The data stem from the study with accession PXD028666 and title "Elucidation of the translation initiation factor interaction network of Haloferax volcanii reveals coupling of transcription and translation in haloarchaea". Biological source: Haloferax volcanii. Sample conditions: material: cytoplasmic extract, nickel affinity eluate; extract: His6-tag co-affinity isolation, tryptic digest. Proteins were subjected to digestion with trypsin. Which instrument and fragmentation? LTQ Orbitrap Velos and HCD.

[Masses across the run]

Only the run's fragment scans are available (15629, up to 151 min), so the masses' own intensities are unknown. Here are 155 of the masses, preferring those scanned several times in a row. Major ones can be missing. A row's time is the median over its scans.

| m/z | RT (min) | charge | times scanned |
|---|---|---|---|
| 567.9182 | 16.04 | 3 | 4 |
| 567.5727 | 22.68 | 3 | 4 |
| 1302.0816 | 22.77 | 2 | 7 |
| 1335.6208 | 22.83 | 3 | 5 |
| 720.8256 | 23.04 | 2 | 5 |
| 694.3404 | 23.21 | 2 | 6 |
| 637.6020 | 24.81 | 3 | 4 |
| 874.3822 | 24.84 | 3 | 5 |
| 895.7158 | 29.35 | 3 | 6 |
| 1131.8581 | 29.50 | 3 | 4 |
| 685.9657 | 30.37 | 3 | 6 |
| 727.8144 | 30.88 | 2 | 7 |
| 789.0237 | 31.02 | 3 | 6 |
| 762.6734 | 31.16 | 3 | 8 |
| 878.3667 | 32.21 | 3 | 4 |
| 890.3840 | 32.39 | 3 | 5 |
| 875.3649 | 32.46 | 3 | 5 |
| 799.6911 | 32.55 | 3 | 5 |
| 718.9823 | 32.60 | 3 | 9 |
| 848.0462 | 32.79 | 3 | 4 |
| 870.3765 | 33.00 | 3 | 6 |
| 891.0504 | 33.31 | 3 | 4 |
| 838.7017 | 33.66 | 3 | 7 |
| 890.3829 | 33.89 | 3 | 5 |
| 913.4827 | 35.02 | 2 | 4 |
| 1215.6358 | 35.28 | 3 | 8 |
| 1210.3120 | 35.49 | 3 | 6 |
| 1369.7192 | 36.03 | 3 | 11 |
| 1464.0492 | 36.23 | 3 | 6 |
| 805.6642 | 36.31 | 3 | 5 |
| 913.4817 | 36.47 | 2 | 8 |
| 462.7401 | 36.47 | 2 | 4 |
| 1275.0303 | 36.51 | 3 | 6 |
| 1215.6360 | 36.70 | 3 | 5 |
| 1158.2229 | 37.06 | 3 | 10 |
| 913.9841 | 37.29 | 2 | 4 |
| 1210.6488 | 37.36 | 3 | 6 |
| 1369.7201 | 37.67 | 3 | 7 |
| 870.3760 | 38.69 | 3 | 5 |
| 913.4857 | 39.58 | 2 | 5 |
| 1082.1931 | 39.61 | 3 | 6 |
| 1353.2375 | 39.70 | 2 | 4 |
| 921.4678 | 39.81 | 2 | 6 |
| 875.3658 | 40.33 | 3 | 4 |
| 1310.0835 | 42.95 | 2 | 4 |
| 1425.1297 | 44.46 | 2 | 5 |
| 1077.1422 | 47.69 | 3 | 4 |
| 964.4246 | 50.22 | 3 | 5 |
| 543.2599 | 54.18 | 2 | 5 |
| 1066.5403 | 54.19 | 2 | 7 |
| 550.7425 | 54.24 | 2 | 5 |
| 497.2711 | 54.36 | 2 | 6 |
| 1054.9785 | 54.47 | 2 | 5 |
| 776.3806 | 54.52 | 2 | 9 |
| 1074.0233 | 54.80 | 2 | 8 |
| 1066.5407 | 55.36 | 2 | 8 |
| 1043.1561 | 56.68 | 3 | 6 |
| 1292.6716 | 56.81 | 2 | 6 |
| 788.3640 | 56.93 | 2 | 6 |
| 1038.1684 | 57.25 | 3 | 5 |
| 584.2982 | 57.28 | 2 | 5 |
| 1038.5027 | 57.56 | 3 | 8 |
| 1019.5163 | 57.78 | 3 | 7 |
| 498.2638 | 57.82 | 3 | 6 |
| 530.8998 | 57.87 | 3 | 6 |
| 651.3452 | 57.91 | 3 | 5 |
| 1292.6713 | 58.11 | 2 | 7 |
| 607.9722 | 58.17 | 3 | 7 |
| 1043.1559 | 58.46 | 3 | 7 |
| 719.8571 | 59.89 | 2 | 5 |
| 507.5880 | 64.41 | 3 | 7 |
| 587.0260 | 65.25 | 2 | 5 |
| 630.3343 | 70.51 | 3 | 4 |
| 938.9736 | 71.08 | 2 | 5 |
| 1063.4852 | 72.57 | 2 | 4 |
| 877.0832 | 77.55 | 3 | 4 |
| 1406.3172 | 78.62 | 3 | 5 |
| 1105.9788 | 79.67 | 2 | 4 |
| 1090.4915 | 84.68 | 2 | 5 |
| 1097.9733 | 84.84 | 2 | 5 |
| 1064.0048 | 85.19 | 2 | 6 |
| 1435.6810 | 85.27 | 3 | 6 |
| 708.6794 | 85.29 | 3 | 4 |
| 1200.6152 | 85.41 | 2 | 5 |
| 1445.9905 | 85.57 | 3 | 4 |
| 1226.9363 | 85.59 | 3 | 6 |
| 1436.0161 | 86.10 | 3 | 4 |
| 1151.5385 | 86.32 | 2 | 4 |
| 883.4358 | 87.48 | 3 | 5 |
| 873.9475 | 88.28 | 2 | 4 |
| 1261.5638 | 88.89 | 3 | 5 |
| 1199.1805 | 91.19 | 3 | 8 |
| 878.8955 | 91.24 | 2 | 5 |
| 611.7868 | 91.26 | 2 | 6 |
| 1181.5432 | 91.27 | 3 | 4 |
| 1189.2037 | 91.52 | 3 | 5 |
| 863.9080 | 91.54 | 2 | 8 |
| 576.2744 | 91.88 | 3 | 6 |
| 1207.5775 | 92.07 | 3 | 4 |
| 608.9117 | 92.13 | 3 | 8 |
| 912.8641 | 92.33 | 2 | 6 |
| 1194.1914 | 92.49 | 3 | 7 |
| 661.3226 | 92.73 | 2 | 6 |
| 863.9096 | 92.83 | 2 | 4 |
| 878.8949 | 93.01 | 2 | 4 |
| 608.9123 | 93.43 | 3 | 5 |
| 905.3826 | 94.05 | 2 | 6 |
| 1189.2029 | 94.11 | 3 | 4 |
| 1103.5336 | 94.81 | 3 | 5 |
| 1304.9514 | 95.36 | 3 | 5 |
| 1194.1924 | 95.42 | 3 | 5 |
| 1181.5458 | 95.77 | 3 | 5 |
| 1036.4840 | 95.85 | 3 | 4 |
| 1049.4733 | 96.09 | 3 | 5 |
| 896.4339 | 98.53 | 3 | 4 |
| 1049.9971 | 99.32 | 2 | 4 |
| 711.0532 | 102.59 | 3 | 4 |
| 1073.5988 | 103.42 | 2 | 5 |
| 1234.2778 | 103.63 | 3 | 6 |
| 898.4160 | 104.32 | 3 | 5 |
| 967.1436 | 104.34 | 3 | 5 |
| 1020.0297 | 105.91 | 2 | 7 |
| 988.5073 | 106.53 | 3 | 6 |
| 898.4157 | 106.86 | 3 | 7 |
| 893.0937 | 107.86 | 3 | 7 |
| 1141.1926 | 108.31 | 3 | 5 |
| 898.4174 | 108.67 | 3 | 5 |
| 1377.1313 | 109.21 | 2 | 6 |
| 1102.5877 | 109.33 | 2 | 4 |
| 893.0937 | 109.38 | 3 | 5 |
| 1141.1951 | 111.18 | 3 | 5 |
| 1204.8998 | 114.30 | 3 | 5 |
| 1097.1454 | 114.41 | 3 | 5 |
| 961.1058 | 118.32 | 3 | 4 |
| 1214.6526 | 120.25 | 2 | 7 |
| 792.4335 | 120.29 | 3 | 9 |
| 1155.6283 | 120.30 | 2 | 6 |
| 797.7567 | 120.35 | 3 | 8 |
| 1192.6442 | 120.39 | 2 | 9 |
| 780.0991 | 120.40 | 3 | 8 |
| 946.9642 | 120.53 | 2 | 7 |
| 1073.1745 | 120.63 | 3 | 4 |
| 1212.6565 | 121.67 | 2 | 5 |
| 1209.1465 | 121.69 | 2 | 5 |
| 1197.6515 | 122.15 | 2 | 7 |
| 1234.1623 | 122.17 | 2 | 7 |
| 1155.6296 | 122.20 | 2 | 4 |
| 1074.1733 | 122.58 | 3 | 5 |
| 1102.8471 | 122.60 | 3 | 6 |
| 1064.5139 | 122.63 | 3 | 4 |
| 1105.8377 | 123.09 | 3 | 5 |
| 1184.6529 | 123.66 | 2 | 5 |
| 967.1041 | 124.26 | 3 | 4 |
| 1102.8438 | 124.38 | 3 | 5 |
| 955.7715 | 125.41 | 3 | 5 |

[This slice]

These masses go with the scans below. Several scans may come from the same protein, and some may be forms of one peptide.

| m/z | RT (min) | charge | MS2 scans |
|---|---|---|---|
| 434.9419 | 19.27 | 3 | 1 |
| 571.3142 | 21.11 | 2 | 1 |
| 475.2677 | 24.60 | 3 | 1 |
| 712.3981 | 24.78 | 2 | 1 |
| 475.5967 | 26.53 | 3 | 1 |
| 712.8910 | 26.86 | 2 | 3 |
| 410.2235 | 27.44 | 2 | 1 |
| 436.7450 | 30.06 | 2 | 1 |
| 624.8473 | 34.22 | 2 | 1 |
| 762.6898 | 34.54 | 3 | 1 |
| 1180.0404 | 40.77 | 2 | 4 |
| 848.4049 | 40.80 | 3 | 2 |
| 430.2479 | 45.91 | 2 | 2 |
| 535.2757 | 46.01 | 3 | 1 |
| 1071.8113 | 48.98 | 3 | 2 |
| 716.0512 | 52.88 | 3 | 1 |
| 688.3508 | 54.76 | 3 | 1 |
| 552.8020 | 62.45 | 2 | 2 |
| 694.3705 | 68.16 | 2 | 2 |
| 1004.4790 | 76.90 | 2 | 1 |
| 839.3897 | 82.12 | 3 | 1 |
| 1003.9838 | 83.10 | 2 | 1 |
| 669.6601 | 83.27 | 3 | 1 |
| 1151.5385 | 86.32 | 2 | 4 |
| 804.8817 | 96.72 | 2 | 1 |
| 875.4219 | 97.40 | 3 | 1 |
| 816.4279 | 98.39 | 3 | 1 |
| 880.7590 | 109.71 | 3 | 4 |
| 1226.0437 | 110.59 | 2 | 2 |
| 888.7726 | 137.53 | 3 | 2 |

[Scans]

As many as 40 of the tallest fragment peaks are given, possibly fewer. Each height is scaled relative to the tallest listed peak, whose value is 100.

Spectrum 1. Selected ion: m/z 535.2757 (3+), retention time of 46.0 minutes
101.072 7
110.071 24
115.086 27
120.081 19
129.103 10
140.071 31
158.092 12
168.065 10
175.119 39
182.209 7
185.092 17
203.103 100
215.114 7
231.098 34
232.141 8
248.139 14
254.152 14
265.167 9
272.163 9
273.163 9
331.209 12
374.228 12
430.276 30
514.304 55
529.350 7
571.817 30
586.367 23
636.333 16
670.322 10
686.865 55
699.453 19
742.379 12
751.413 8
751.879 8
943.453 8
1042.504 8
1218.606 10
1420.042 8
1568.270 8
Peptide candidates: {"TETEDGRDLGVVVGR at M+1": "99%"}
Protein: Urease accessory protein UreE (JK351_05795, A0A8T5C1P2)
Marked peaks:
| m/z | ion |
|---|---|
| 158.092 | y1-NH3+ |
| 175.119 | y1+ |
| 203.103 | a2+ |
| 215.114 | y2-NH3+ |
| 231.098 | b2+ |
| 232.141 | y2+ |
| 331.209 | y3+ |
| 430.276 | y4+ |
| 514.304 | y10++ |
| 529.350 | y5+ |
| 571.817 | y11++ |
| 586.367 | y6+ |
| 636.333 | y12++ |
| 686.865 | y13++ |
| 699.453 | y7+ |
| 742.379 | y14-H2O++ |

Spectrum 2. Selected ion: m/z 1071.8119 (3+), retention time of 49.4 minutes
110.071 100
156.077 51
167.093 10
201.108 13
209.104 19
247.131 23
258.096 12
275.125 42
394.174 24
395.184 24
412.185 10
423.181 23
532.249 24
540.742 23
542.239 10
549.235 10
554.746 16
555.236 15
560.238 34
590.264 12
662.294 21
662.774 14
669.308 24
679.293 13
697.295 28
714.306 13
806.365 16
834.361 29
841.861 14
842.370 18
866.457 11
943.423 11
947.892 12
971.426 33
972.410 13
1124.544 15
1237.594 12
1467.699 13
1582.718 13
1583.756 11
Peptide candidates: not identified

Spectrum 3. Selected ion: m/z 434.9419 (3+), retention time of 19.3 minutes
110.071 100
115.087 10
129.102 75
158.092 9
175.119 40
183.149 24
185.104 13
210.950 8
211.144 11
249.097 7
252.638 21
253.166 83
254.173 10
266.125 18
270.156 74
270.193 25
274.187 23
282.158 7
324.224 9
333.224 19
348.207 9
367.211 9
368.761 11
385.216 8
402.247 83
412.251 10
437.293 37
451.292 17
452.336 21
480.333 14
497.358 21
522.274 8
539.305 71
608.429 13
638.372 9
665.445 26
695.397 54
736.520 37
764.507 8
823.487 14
Peptide candidates: {"IRPLKGVHQVR": "99%"}
Protein: Putative nickel-responsive regulator (JK351_13300, A0A8T5CPX6)
Marked peaks:
| m/z | ion |
|---|---|
| 110.071 | H immonium |
| 158.092 | y1-NH3+ |
| 175.119 | y1+ |
| 183.149 | PL-CO internal |
| 211.144 | PL internal |
| 253.166 | b2-NH3+ |
| 266.125 | HQ internal |
| 270.156 | y4++ |
| 270.193 | b2+ |
| 274.187 | y2+ |
| 324.224 | b6-H2O++ |
| 333.224 | b6++ |
| 348.207 | y6++ |
| 385.216 | y3-NH3+ |
| 402.247 | y3+ |
| 412.251 | y7++ |
| 451.292 | b8++ |
| 452.336 | a4+ |
| 480.333 | b4+ |
| 522.274 | y4-NH3+ |
| 539.305 | y4+ |
| 608.429 | b5+ |
| 638.372 | y5+ |
| 665.445 | b6+ |
| 695.397 | y6+ |
| 736.520 | a7+ |
| 764.507 | b7+ |
| 823.487 | y7+ |

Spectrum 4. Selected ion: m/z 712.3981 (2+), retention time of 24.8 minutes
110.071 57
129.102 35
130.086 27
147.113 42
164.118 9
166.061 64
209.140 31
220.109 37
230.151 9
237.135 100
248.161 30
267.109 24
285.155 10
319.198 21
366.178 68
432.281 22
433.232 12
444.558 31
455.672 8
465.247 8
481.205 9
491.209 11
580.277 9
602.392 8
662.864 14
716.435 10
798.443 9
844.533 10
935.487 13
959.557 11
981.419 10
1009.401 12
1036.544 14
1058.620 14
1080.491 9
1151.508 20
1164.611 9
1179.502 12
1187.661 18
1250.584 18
Peptide candidates: {"VHEVDKNGILATK": "99%"}
Protein: Putative nickel insertion protein (larC, A0A8T5C467)
Marked peaks:
| m/z | ion |
|---|---|
| 110.071 | H immonium |
| 129.102 | y1-H2O+ |
| 130.086 | y1-NH3+ |
| 147.113 | y1+ |
| 209.140 | a2+ |
| 230.151 | y2-H2O+ |
| 237.135 | b2+ |
| 248.161 | y2+ |
| 267.109 | HE internal |
| 285.155 | NGI internal |
| 319.198 | y3+ |
| 366.178 | b3+ |
| 432.281 | y4+ |
| 465.247 | b4+ |
| 481.205 | HEVD internal |
| 580.277 | b5+ |
| 602.392 | y6+ |
| 662.864 | y12++ |
| 716.435 | y7+ |
| 844.533 | y8+ |
| 959.557 | y9+ |
| 1058.620 | y10+ |
| 1187.661 | y11+ |

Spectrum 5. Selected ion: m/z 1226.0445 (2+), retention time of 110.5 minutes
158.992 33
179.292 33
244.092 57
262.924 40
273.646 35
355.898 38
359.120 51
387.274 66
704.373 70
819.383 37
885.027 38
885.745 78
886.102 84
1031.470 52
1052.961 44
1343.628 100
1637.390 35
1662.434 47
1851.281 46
Peptide candidates: {"FGVDQDMSDIPSGAPDDAMDLVR": "60%"}
Protein: 2-oxoacid:ferredoxin oxidoreductase subunit beta (G3A49_04440, A0A6C0UWU9), if the peptide is right
Marked peaks:
| m/z | ion |
|---|---|
| 359.120 | DQD internal |
| 387.274 | y3+ |
| 704.373 | y6+ |
| 1031.470 | y9+ |
| 1343.628 | y13+ |

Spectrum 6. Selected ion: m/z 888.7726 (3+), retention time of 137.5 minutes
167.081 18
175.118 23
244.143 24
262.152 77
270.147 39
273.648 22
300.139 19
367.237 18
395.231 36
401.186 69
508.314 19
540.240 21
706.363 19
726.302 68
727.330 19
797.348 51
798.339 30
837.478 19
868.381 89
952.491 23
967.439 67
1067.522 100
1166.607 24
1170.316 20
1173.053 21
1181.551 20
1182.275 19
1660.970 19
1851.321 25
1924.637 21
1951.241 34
Peptide candidates: {"MSVTLPPSLLSELDDVVAAGEYDSR": "90%"}
Protein: Putative nickel-responsive regulator (JK351_13300, A0A8T5CPX6)
Marked peaks:
| m/z | ion |
|---|---|
| 175.118 | y1+ |
| 244.143 | y2-H2O+ |
| 262.152 | y2+ |
| 300.139 | b3-H2O+ |
| 395.231 | LPPS internal |
| 401.186 | b4-H2O+ |
| 508.314 | PPSLL internal |
| 540.240 | y4+ |
| 726.302 | y6+ |
| 797.348 | y7+ |
| 868.381 | y8+ |
| 967.439 | y9+ |
| 1181.551 | y11+ |

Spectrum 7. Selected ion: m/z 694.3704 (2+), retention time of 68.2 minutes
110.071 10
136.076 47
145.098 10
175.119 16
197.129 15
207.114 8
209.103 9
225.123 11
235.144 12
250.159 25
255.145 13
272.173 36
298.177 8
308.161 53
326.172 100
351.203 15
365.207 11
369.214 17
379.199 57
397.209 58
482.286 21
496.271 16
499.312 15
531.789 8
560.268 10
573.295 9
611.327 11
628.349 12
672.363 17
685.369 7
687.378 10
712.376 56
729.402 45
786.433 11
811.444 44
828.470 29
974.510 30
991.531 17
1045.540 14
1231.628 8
Peptide candidates: {"PDVFTVNGKSAPR": "75%"}
Protein: Multicopper oxidase domain-containing protein (FQA18_08570, A0A558GBA0), if the peptide is right
Marked peaks:
| m/z | ion |
|---|---|
| 175.119 | y1+ |
| 255.145 | y2-NH3+ |
| 272.173 | y2+ |
| 365.207 | y7++ |
| 560.268 | b5+ |
| 685.369 | precursor-H2O++ |
| 712.376 | y7-NH3+ |
| 729.402 | y7+ |
| 811.444 | y8-NH3+ |
| 828.470 | y8+ |
| 1045.540 | b10+ |

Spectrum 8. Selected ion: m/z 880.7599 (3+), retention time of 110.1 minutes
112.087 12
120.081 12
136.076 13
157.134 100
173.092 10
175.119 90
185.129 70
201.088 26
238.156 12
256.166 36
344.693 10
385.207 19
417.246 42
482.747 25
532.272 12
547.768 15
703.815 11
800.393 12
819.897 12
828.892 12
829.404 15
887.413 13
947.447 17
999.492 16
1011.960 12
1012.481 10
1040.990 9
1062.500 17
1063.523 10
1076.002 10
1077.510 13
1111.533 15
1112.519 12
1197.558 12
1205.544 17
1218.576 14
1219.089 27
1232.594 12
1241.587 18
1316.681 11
Peptide candidates: no confident match

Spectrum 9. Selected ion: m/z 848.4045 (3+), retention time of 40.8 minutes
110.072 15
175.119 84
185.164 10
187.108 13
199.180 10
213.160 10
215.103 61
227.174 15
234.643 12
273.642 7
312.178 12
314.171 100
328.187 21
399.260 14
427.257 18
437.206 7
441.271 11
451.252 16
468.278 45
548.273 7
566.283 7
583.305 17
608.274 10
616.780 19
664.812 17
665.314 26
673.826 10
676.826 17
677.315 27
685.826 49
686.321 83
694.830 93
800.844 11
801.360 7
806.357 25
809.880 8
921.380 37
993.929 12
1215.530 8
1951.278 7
Peptide candidates: {"VDVLLAEADGGDPRGEGHGDDHRR": "90%"}
Protein: Putative nickel insertion protein (larC, A0A8T5C467)
Marked peaks:
| m/z | ion |
|---|---|
| 110.072 | H immonium |
| 175.119 | y1+ |
| 185.164 | VL-CO internal |
| 187.108 | a2+ |
| 199.180 | LL-CO internal |
| 213.160 | VL internal |
| 215.103 | b2+ |
| 227.174 | LL internal |
| 234.643 | y3++ |
| 314.171 | b3+ |
| 328.187 | DVL internal |
| 399.260 | a4+ |
| 427.257 | b4+ |
| 441.271 | DVLL internal |
| 451.252 | y3-NH3+ |
| 468.278 | y3+ |
| 566.283 | y4-NH3+ |
| 583.305 | y4+ |
| 685.826 | y12-H2O++ |
| 686.321 | y12-NH3++ |
| 694.830 | y12++ |
| 993.929 | y19-NH3++ |

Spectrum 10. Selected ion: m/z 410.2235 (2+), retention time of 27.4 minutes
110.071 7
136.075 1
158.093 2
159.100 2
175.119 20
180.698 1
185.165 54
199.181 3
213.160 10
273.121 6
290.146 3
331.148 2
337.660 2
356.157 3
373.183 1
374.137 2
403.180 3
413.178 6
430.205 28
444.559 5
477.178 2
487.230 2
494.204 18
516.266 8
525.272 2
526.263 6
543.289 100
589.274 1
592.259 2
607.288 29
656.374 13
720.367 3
Peptide candidates: {"YIGVPDR": "80%"}
Marked peaks:
| m/z | ion |
|---|---|
| 136.075 | Y immonium |
| 158.093 | y1-NH3+ |
| 175.119 | y1+ |
| 273.121 | y2-NH3+ |
| 290.146 | y2+ |
| 525.272 | y5-H2O+ |
| 526.263 | y5-NH3+ |
| 543.289 | y5+ |
| 656.374 | y6+ |

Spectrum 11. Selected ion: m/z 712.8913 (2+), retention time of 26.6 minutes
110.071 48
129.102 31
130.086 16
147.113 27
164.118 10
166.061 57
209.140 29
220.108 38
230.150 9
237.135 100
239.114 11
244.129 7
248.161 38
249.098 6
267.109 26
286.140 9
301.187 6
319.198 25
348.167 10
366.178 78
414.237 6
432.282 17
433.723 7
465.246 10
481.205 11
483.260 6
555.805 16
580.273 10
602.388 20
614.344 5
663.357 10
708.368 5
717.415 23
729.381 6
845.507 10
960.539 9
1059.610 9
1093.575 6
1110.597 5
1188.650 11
Against scan 4, the neutral mass is about 0.99 Da heavier. The peaks in common include that scan's b3+, b4+, b5+, y1+, y2+, y3+, y4+ and y6+. Shifted by that mass: scan 4's y7+ to 717.415, y8+ to 845.507, y9+ to 960.539, y10+ to 1059.610, y11+ to 1188.650.
Peptide candidates: {"VHEVDKN[+0.9840]GILATK": "99%"}
Protein: Putative nickel insertion protein (larC, A0A8T5C467)
Marked peaks:
| m/z | ion |
|---|---|
| 110.071 | H immonium |
| 129.102 | y1-H2O+ |
| 130.086 | y1-NH3+ |
| 147.113 | y1+ |
| 209.140 | a2+ |
| 230.150 | y2-H2O+ |
| 237.135 | b2+ |
| 239.114 | HE-CO internal |
| 244.129 | DK internal |
| 248.161 | y2+ |
| 249.098 | HE-H2O internal |
| 267.109 | HE internal |
| 286.140 | N[+0.9840]GI internal |
| 301.187 | y3-H2O+ |
| 319.198 | y3+ |
| 348.167 | b3-H2O+ |
| 366.178 | b3+ |
| 414.237 | KN[+0.9840]GI internal |
| 432.282 | y4+ |
| 465.246 | b4+ |
| 481.205 | HEVD internal |
| 580.273 | b5+ |
| 602.388 | y6+ |
| 663.357 | y12++ |
| 708.368 | b6+ |
| 717.415 | y7+ |
| 845.507 | y8+ |
| 960.539 | y9+ |
| 1059.610 | y10+ |
| 1188.650 | y11+ |

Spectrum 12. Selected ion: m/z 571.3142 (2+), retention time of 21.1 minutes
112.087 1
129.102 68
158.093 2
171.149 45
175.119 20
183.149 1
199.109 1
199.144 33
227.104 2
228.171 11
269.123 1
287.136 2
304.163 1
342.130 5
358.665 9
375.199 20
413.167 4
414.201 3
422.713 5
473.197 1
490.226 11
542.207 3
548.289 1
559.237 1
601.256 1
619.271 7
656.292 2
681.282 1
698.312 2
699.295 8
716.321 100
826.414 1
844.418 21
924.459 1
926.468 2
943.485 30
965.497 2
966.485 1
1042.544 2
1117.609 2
Peptide candidates: {"VVVKPEDAER": "99%"}
Protein: Putative nickel insertion protein (larC, A0A8T5C467)
Marked peaks:
| m/z | ion |
|---|---|
| 112.087 | R-NH3 immonium |
| 158.093 | y1-NH3+ |
| 171.149 | a2+ |
| 175.119 | y1+ |
| 199.109 | PE-CO internal |
| 199.144 | b2+ |
| 227.104 | PE internal |
| 228.171 | VK internal |
| 287.136 | y2-NH3+ |
| 304.163 | y2+ |
| 342.130 | PED internal |
| 358.665 | y6++ |
| 375.199 | y3+ |
| 413.167 | PEDA internal |
| 414.201 | y7-NH3++ |
| 422.713 | y7++ |
| 473.197 | y4-NH3+ |
| 490.226 | y4+ |
| 542.207 | PEDAE internal |
| 601.256 | y5-H2O+ |
| 619.271 | y5+ |
| 698.312 | y6-H2O+ |
| 699.295 | y6-NH3+ |
| 716.321 | y6+ |
| 826.414 | y7-H2O+ |
| 844.418 | y7+ |
| 943.485 | y8+ |

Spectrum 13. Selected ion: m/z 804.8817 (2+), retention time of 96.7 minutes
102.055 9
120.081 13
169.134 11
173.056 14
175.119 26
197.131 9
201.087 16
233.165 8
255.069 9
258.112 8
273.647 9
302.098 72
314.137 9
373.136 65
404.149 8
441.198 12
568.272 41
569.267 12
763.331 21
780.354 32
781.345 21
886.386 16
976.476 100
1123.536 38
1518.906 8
Peptide candidates: {"DGEALFPVPDTYER": "99%"}
Protein: Urease accessory protein UreE (JK351_05795, A0A8T5C1P2)
Marked peaks:
| m/z | ion |
|---|---|
| 102.055 | E immonium |
| 120.081 | F immonium |
| 169.134 | PV-CO internal |
| 173.056 | b2+ |
| 175.119 | y1+ |
| 197.131 | PV internal |
| 201.087 | EA internal |
| 302.098 | b3+ |
| 314.137 | PDT internal |
| 373.136 | b4+ |
| 568.272 | y4+ |
| 763.331 | y6-NH3+ |
| 780.354 | y6+ |
| 976.476 | y8+ |
| 1123.536 | y9+ |

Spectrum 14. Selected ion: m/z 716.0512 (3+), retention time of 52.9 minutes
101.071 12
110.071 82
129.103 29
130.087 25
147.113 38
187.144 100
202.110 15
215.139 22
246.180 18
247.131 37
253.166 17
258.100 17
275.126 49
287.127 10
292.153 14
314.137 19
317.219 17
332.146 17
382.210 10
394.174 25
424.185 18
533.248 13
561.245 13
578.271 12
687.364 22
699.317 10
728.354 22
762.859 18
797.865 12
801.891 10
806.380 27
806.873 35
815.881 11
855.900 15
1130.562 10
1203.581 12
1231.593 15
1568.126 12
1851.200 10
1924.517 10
Peptide candidates: none found

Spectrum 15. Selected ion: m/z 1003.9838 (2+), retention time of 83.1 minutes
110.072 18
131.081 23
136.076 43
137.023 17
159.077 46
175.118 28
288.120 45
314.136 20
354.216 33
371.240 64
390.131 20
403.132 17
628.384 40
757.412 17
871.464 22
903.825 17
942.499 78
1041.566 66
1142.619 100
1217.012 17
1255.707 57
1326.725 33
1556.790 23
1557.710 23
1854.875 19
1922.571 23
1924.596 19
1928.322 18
Peptide candidates: {"SAEYDDALTVANETGVPVR": "99%"}
Protein: Putative nickel insertion protein (larC, A0A8T5C467)
Marked peaks:
| m/z | ion |
|---|---|
| 131.081 | a2+ |
| 136.076 | Y immonium |
| 159.077 | b2+ |
| 175.118 | y1+ |
| 288.120 | b3+ |
| 354.216 | y3-NH3+ |
| 371.240 | y3+ |
| 628.384 | y6+ |
| 757.412 | y7+ |
| 871.464 | y8+ |
| 942.499 | y9+ |
| 1041.566 | y10+ |
| 1142.619 | y11+ |
| 1255.707 | y12+ |
| 1326.725 | y13+ |
| 1556.790 | y15+ |

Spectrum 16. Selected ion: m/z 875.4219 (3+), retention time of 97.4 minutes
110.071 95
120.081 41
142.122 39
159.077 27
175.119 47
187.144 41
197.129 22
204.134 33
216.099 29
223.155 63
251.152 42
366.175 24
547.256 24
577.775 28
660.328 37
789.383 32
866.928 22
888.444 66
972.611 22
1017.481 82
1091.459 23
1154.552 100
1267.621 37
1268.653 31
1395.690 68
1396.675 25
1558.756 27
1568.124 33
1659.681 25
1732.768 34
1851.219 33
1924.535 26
Peptide candidates: {"LTGTGDSFLSSYGAIHEVELGEGER": "90%"}
Protein: TIGR00266 family protein (JK351_07530, A0A8T5C1X0)
Marked peaks:
| m/z | ion |
|---|---|
| 110.071 | H immonium |
| 120.081 | F immonium |
| 159.077 | TG internal |
| 175.119 | y1+ |
| 187.144 | a2+ |
| 197.129 | b2-H2O+ |
| 216.099 | GTG internal |
| 223.155 | IH-CO internal |
| 251.152 | IH internal |
| 366.175 | HEV internal |
| 547.256 | y5+ |
| 577.775 | y10++ |
| 660.328 | y6+ |
| 789.383 | y7+ |
| 888.444 | y8+ |
| 1017.481 | y9+ |
| 1154.552 | y10+ |
| 1267.621 | y11+ |
| 1395.690 | y13+ |
| 1558.756 | y14+ |

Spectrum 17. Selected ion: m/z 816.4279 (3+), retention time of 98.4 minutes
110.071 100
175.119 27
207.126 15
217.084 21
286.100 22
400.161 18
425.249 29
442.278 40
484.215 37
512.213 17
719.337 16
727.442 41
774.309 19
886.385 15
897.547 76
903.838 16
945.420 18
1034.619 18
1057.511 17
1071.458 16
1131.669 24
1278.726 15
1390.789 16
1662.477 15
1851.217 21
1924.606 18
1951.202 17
Peptide candidates: {"SESAHFDLGITTGPHGLSVVPGLR": "90%"}
Protein: Uncharacterized protein (FQA18_07910, A0A558GBP1)
Marked peaks:
| m/z | ion |
|---|---|
| 110.071 | H immonium |
| 175.119 | y1+ |
| 217.084 | b2+ |
| 286.100 | b3-H2O+ |
| 400.161 | HFD internal |
| 425.249 | y4-NH3+ |
| 442.278 | y4+ |
| 484.215 | a5+ |
| 512.213 | b5+ |
| 727.442 | y7+ |
| 774.309 | b7+ |
| 897.547 | y9+ |
| 1034.619 | y10+ |
| 1057.511 | b10+ |
| 1131.669 | y11+ |
| 1390.789 | y14+ |

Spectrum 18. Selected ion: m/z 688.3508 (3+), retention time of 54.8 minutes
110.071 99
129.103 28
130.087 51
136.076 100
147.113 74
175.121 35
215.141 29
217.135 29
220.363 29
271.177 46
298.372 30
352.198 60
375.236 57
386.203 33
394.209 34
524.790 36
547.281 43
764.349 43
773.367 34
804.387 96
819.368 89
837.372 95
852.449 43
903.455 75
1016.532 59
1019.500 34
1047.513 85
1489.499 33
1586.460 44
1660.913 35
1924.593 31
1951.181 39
Peptide candidates: {"TLHPEDGSPIIVEQGDTVR": "99%"}
Protein: Multicopper oxidase domain-containing protein (FQA18_08570, A0A558GBA0)
Marked peaks:
| m/z | ion |
|---|---|
| 110.071 | H immonium |
| 175.121 | y1+ |
| 215.141 | b2+ |
| 352.198 | b3+ |
| 375.236 | y3+ |
| 547.281 | y5+ |
| 804.387 | y7+ |
| 819.368 | b8-H2O+ |
| 837.372 | b8+ |
| 903.455 | y8+ |
| 1016.532 | y9+ |
| 1047.513 | b10+ |

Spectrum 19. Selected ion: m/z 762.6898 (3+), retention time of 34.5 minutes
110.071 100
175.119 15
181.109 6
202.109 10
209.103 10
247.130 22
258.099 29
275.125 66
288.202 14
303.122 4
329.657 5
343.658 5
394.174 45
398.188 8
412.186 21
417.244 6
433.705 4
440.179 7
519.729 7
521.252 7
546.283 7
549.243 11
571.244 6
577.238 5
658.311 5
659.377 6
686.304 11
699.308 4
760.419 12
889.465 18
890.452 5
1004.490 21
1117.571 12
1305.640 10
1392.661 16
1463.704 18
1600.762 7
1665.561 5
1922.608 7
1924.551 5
Peptide candidates: none found

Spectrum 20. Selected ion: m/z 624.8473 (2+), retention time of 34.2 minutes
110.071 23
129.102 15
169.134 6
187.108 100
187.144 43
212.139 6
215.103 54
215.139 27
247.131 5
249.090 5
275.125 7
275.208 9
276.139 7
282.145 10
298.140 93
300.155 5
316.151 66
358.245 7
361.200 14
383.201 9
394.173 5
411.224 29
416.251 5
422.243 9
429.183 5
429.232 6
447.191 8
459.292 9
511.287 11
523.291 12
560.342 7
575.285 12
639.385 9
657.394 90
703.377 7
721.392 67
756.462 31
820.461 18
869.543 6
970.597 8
Peptide candidates: {"DVTIVPTTM[+15.9949]KK": "99%"}
Protein: Putative nickel insertion protein (larC, A0A8T5C467)
Marked peaks:
| m/z | ion |
|---|---|
| 129.102 | y1-H2O+ |
| 187.108 | a2+ |
| 187.144 | TI-CO internal |
| 215.103 | b2+ |
| 215.139 | TI internal |
| 249.090 | TM[+15.9949] internal |
| 275.208 | y2+ |
| 276.139 | M[+15.9949]K internal |
| 282.145 | PTT-H2O internal |
| 298.140 | b3-H2O+ |
| 300.155 | PTT internal |
| 316.151 | b3+ |
| 358.245 | y3-CH4SO+ |
| 361.200 | y6++ |
| 411.224 | b4-H2O+ |
| 422.243 | y3+ |
| 429.232 | b4+ |
| 447.191 | PTTM[+15.9949] internal |
| 459.292 | y4-CH4SO+ |
| 523.291 | y4+ |
| 560.342 | y5-CH4SO+ |
| 575.285 | PTTM[+15.9949]K internal |
| 657.394 | y6-CH4SO+ |
| 703.377 | y6-H2O+ |
| 721.392 | y6+ |
| 756.462 | y7-CH4SO+ |
| 820.461 | y7+ |
| 869.543 | y8-CH4SO+ |
| 970.597 | y9-CH4SO+ |

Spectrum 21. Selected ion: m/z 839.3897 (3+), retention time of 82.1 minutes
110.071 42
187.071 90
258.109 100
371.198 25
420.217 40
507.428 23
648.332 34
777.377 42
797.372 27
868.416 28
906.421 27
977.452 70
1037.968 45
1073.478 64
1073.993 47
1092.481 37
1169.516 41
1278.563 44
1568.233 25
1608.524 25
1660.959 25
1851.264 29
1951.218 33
Peptide candidates: {"ADALAEVAREPDWDAEEVESGTR": "99%"}
Protein: Cobyrinate a,c-diamide synthase (cbiA, A0A384L560)
Marked peaks:
| m/z | ion |
|---|---|
| 187.071 | b2+ |
| 258.109 | b3+ |
| 371.198 | b4+ |
| 420.217 | y4+ |
| 648.332 | y6+ |
| 777.377 | y7+ |
| 797.372 | b15-NH3++ |
| 906.421 | y8+ |
| 977.452 | y9+ |
| 1037.968 | y18++ |
| 1073.478 | y19++ |
| 1092.481 | y10+ |
| 1278.563 | y11+ |

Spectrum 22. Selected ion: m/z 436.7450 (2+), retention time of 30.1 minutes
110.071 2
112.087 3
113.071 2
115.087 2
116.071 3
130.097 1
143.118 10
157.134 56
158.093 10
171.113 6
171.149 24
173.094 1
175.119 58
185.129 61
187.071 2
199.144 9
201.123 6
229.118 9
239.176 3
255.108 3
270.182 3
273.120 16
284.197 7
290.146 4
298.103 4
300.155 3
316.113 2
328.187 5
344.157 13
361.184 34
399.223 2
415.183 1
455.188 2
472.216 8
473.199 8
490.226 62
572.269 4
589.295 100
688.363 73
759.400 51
Peptide candidates: {"LAVVEADR": "99%"}
Protein: Putative nickel-responsive regulator (JK351_13300, A0A8T5CPX6)
Marked peaks:
| m/z | ion |
|---|---|
| 112.087 | R-NH3 immonium |
| 143.118 | AV-CO internal |
| 157.134 | a2+ |
| 158.093 | y1-NH3+ |
| 171.113 | AV internal |
| 171.149 | VV-CO internal |
| 175.119 | y1+ |
| 185.129 | b2+ |
| 187.071 | AD internal |
| 199.144 | VV internal |
| 201.123 | VE-CO internal |
| 229.118 | VE internal |
| 270.182 | AVV internal |
| 273.120 | y2-NH3+ |
| 284.197 | b3+ |
| 290.146 | y2+ |
| 298.103 | EAD-H2O internal |
| 300.155 | VEA internal |
| 316.113 | EAD internal |
| 328.187 | VVE internal |
| 344.157 | y3-NH3+ |
| 361.184 | y3+ |
| 399.223 | AVVE internal |
| 415.183 | VEAD internal |
| 472.216 | y4-H2O+ |
| 473.199 | y4-NH3+ |
| 490.226 | y4+ |
| 572.269 | y5-NH3+ |
| 589.295 | y5+ |
| 688.363 | y6+ |
| 759.400 | y7+ |

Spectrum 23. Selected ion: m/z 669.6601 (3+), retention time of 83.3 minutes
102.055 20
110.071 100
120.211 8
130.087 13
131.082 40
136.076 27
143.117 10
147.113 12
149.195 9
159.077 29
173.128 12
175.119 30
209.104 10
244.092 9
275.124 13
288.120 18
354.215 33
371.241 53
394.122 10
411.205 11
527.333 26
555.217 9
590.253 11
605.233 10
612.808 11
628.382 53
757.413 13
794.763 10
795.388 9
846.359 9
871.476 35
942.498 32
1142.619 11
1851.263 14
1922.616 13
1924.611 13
The same neutral mass as scan 15, in a different charge state and at about the same time. Shared peaks include that scan's b3+, y1+, y3+, y6+, y7+, y8+, y9+ and y11+.
Peptide candidates: {"SAEYDDALTVANETGVPVR": "99%"}
Protein: Putative nickel insertion protein (larC, A0A8T5C467)
Marked peaks:
| m/z | ion |
|---|---|
| 102.055 | E immonium |
| 131.082 | a2+ |
| 136.076 | Y immonium |
| 159.077 | b2+ |
| 175.119 | y1+ |
| 244.092 | NE internal |
| 288.120 | b3+ |
| 354.215 | y3-NH3+ |
| 371.241 | y3+ |
| 527.333 | y5+ |
| 628.382 | y6+ |
| 757.413 | y7+ |
| 871.476 | y8+ |
| 942.498 | y9+ |
| 1142.619 | y11+ |

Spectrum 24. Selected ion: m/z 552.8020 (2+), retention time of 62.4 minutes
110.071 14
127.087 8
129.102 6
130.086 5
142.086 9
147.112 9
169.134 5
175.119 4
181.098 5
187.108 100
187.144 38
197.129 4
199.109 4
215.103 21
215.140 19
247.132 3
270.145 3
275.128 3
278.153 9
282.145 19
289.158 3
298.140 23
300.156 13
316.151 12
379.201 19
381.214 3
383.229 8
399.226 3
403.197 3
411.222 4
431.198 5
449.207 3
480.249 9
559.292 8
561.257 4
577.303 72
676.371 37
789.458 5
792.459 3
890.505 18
Relative to scan 20, the neutral mass is about 144.09 Da lighter. The peaks in common include scan 20's b2+ and b3+. Shifted by that mass, divided by the ion's charge: that scan's y3+ to 278.153 (y2+ here), y4+ to 379.201 (y3+ here), y6+ to 577.303 (y5+ here), y6++ to 289.158 (y5++ here), y7+ to 676.371 (y6+ here).
Peptide candidates: {"DVTIVPTTMK": "99%"}
Protein: Putative nickel insertion protein (larC, A0A8T5C467)
Marked peaks:
| m/z | ion |
|---|---|
| 129.102 | y1-H2O+ |
| 130.086 | y1-NH3+ |
| 147.112 | y1+ |
| 169.134 | VP-CO internal |
| 181.098 | PT-H2O internal |
| 187.108 | a2+ |
| 187.144 | TI-CO internal |
| 197.129 | VP internal |
| 199.109 | PT internal |
| 215.103 | b2+ |
| 215.140 | TI internal |
| 278.153 | y2+ |
| 282.145 | PTT-H2O internal |
| 289.158 | y5++ |
| 298.140 | b3-H2O+ |
| 300.156 | PTT internal |
| 316.151 | b3+ |
| 379.201 | y3+ |
| 399.226 | VPTT internal |
| 411.222 | b4-H2O+ |
| 431.198 | PTTM internal |
| 480.249 | y4+ |
| 559.292 | y5-H2O+ |
| 577.303 | y5+ |
| 676.371 | y6+ |
| 789.458 | y7+ |
| 890.505 | y8+ |

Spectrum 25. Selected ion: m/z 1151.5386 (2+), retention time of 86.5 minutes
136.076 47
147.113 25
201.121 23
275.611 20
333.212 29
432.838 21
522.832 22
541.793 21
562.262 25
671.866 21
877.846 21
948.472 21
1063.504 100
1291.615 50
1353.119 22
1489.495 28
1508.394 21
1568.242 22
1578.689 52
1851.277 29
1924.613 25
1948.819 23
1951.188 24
Peptide candidates: {"REFETATLDIDGDDYEVSVK": "90%"}
Protein: Putative nickel insertion protein (larC, A0A8T5C467)
Marked peaks:
| m/z | ion |
|---|---|
| 136.076 | Y immonium |
| 147.113 | y1+ |
| 333.212 | y3+ |
| 562.262 | b4+ |
| 948.472 | b8+ |
| 1063.504 | b9+ |
| 1291.615 | b11+ |
| 1578.689 | b14+ |

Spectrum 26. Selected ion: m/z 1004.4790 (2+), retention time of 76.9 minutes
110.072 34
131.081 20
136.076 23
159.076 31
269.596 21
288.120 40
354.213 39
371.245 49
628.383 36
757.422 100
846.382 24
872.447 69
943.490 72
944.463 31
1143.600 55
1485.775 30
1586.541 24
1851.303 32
Against scan 23, this peptide measures about 0.98 Da heavier. Shared peaks include scan 23's b2+, b3+, y3+, y6+ and y7+. Shifted by that mass: scan 23's y8+ to 872.447, y9+ to 943.490, y11+ to 1143.600.
Peptide candidates: {"SAEYDDALTVAN[+0.9840]ETGVPVR": "90%"}
Protein: Putative nickel insertion protein (larC, A0A8T5C467)
Marked peaks:
| m/z | ion |
|---|---|
| 131.081 | a2+ |
| 136.076 | Y immonium |
| 159.076 | b2+ |
| 288.120 | b3+ |
| 354.213 | y3-NH3+ |
| 371.245 | y3+ |
| 628.383 | y6+ |
| 757.422 | y7+ |
| 872.447 | y8+ |
| 943.490 | y9+ |
| 1143.600 | y11+ |

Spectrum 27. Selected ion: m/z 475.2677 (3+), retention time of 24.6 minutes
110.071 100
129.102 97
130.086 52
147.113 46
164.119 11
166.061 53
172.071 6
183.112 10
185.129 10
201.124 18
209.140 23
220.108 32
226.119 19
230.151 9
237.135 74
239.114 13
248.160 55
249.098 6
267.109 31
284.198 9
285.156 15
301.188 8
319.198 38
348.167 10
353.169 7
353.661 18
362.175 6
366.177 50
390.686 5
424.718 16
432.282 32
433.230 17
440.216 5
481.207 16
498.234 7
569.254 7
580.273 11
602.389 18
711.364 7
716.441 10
Same neutral mass as scan 4, in a different charge state and at about the same time. Recurring here: scan 4's b2+, b3+, b5+, y1+, y2+, y3+, y4+ and y6+.
Peptide candidates: {"VHEVDKNGILATK": "99%"}
Protein: Putative nickel insertion protein (larC, A0A8T5C467)
Marked peaks:
| m/z | ion |
|---|---|
| 110.071 | H immonium |
| 129.102 | y1-H2O+ |
| 130.086 | y1-NH3+ |
| 147.113 | y1+ |
| 172.071 | NG internal |
| 185.129 | LA internal |
| 209.140 | a2+ |
| 230.151 | y2-H2O+ |
| 237.135 | b2+ |
| 239.114 | HE-CO internal |
| 248.160 | y2+ |
| 249.098 | HE-H2O internal |
| 267.109 | HE internal |
| 284.198 | GIL internal |
| 285.156 | NGI internal |
| 301.188 | y3-H2O+ |
| 319.198 | y3+ |
| 348.167 | b3-H2O+ |
| 366.177 | b3+ |
| 432.282 | y4+ |
| 440.216 | b8++ |
| 481.207 | HEVD internal |
| 580.273 | b5+ |
| 602.389 | y6+ |

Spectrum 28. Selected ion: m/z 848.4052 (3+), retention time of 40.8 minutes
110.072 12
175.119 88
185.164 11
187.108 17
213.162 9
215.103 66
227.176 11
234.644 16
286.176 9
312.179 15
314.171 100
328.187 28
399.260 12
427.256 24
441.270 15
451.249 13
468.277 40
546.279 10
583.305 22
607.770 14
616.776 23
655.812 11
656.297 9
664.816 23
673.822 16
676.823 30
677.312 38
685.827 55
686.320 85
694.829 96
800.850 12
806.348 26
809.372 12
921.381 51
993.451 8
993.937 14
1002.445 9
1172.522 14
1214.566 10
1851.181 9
The same precursor as scan 9 and at about the same time. Shared peaks include that scan's b2+, b3+, b4+, y1+, y3+, y3++, y4+ and y12++.
Peptide candidates: {"VDVLLAEADGGDPRGEGHGDDHRR": "90%"}
Protein: Putative nickel insertion protein (larC, A0A8T5C467)
Marked peaks:
| m/z | ion |
|---|---|
| 110.072 | H immonium |
| 175.119 | y1+ |
| 185.164 | VL-CO internal |
| 187.108 | a2+ |
| 213.162 | VL internal |
| 215.103 | b2+ |
| 227.176 | LL internal |
| 234.644 | y3++ |
| 286.176 | a3+ |
| 314.171 | b3+ |
| 328.187 | DVL internal |
| 399.260 | a4+ |
| 427.256 | b4+ |
| 441.270 | DVLL internal |
| 451.249 | y3-NH3+ |
| 468.277 | y3+ |
| 583.305 | y4+ |
| 685.827 | y12-H2O++ |
| 686.320 | y12-NH3++ |
| 694.829 | y12++ |
| 800.850 | y15-NH3++ |
| 809.372 | y15++ |
| 1002.445 | y19++ |

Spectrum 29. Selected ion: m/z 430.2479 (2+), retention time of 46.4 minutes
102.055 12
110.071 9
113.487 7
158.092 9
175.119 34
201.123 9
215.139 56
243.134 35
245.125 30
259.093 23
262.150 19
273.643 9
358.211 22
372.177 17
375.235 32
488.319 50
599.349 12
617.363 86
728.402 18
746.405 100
Peptide candidates: {"IEELLSR": "99%"}
Protein: Putative nickel-responsive regulator (JK351_13300, A0A8T5CPX6)
Marked peaks:
| m/z | ion |
|---|---|
| 102.055 | E immonium |
| 158.092 | y1-NH3+ |
| 175.119 | y1+ |
| 201.123 | LS internal |
| 215.139 | a2+ |
| 243.134 | b2+ |
| 245.125 | y2-NH3+ |
| 259.093 | EE internal |
| 262.150 | y2+ |
| 358.211 | y3-NH3+ |
| 372.177 | b3+ |
| 375.235 | y3+ |
| 488.319 | y4+ |
| 599.349 | y5-H2O+ |
| 617.363 | y5+ |
| 746.405 | y6+ |

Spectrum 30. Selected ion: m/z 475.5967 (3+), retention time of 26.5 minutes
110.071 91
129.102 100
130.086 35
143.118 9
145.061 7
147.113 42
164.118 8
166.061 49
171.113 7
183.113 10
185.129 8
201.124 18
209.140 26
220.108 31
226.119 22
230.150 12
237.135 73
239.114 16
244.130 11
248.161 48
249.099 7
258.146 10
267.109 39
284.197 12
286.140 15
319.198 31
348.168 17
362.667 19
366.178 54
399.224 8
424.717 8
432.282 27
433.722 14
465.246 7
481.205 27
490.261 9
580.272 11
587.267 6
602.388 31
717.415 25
The same neutral mass as scan 11, at another charge and at about the same time. The peaks in common include scan 11's b4+, b5+, y1+, y2+, y3+, y4+, y6+ and y7+.
Peptide candidates: {"VHEVDKN[+0.9840]GILATK": "99%"}
Protein: Putative nickel insertion protein (larC, A0A8T5C467)
Marked peaks:
| m/z | ion |
|---|---|
| 110.071 | H immonium |
| 129.102 | y1-H2O+ |
| 130.086 | y1-NH3+ |
| 143.118 | GI-CO internal |
| 147.113 | y1+ |
| 171.113 | GI internal |
| 185.129 | LA internal |
| 209.140 | a2+ |
| 230.150 | y2-H2O+ |
| 237.135 | b2+ |
| 239.114 | HE-CO internal |
| 244.130 | DK internal |
| 248.161 | y2+ |
| 249.099 | HE-H2O internal |
| 267.109 | HE internal |
| 284.197 | GIL internal |
| 286.140 | N[+0.9840]GI internal |
| 319.198 | y3+ |
| 348.168 | b3-H2O+ |
| 366.178 | b3+ |
| 399.224 | N[+0.9840]GIL internal |
| 432.282 | y4+ |
| 465.246 | b4+ |
| 481.205 | HEVD internal |
| 580.272 | b5+ |
| 602.388 | y6+ |
| 717.415 | y7+ |

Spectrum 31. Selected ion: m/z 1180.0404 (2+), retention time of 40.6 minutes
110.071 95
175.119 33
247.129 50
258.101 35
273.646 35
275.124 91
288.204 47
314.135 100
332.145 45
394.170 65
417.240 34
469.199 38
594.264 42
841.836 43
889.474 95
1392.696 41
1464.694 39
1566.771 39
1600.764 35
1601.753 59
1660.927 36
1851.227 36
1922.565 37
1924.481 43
Peptide candidates: not identified

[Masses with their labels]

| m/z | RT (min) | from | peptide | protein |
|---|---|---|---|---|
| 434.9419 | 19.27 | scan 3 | IRPLKGVHQVR | Putative nickel-responsive regulator (A0A8T5CPX6) |
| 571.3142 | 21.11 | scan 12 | VVVKPEDAER | larC |
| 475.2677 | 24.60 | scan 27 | VHEVDKNGILATK | larC |
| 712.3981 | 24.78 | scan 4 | VHEVDKNGILATK | larC |
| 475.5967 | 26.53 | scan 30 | VHEVDKN[+0.9840]GILATK | larC |
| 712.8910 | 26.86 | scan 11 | VHEVDKN[+0.9840]GILATK | larC |
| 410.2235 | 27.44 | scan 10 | YIGVPDR (uncertain) | - |
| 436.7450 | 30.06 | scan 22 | LAVVEADR | Putative nickel-responsive regulator (A0A8T5CPX6) |
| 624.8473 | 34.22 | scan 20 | DVTIVPTTM[+15.9949]KK | larC |
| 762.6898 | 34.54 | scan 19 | no label | - |
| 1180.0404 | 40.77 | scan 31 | no label | - |
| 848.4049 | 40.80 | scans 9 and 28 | VDVLLAEADGGDPRGEGHGDDHRR | larC |
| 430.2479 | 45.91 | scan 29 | IEELLSR | Putative nickel-responsive regulator (A0A8T5CPX6) |
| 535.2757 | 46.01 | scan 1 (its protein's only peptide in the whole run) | TETEDGRDLGVVVGR at M+1 | Urease accessory protein UreE (A0A8T5C1P2) (rests on one peptide) |
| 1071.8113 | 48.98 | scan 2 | no label | - |
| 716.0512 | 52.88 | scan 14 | no label | - |
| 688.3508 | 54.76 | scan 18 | TLHPEDGSPIIVEQGDTVR | Multicopper oxidase domain-containing protein (A0A558GBA0) |
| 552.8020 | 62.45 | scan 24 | DVTIVPTTMK | larC |
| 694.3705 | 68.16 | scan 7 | PDVFTVNGKSAPR (uncertain) | Multicopper oxidase domain-containing protein (A0A558GBA0), if the peptide is right |
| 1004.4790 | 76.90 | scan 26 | SAEYDDALTVAN[+0.9840]ETGVPVR | larC |
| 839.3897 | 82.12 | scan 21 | ADALAEVAREPDWDAEEVESGTR | cbiA |
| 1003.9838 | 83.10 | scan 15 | SAEYDDALTVANETGVPVR | larC |
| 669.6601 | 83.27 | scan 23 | SAEYDDALTVANETGVPVR | larC |
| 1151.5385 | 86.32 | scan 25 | REFETATLDIDGDDYEVSVK | larC |
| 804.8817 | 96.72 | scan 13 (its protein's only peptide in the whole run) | DGEALFPVPDTYER | Urease accessory protein UreE (A0A8T5C1P2) (rests on one peptide) |
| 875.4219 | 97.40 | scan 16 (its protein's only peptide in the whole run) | LTGTGDSFLSSYGAIHEVELGEGER | TIGR00266 family protein (A0A8T5C1X0) (rests on one peptide) |
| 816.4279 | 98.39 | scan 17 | SESAHFDLGITTGPHGLSVVPGLR | Uncharacterized protein (A0A558GBP1) |
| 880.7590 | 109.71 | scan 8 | no label | - |
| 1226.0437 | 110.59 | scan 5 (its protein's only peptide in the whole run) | FGVDQDMSDIPSGAPDDAMDLVR (uncertain) | 2-oxoacid:ferredoxin oxidoreductase subunit beta (A0A6C0UWU9), if the peptide is right (rests on one peptide) |
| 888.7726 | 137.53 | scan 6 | MSVTLPPSLLSELDDVVAAGEYDSR | Putative nickel-responsive regulator (A0A8T5CPX6) |

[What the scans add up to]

- Scans 1 and 13: 2 peptides of Urease accessory protein UreE (JK351_05795, A0A8T5C1P2). These scans cover residues 42-56 and 114-127 of its 219 residues.
- Scans 3, 6, 22 and 29: 4 peptides of Putative nickel-responsive regulator (JK351_13300, A0A8T5CPX6). These scans cover residues 8-32 and 113-138 of its 138 residues.
- Scans 4, 9, 11, 12, 15, 20, 23, 24, 25, 26, 27, 28 and 30: 7 peptides of Putative nickel insertion protein (larC, A0A8T5C467). These scans cover residues 44-80, 371-381, 390-399, 426-445 and 458-476 of its 493 residues.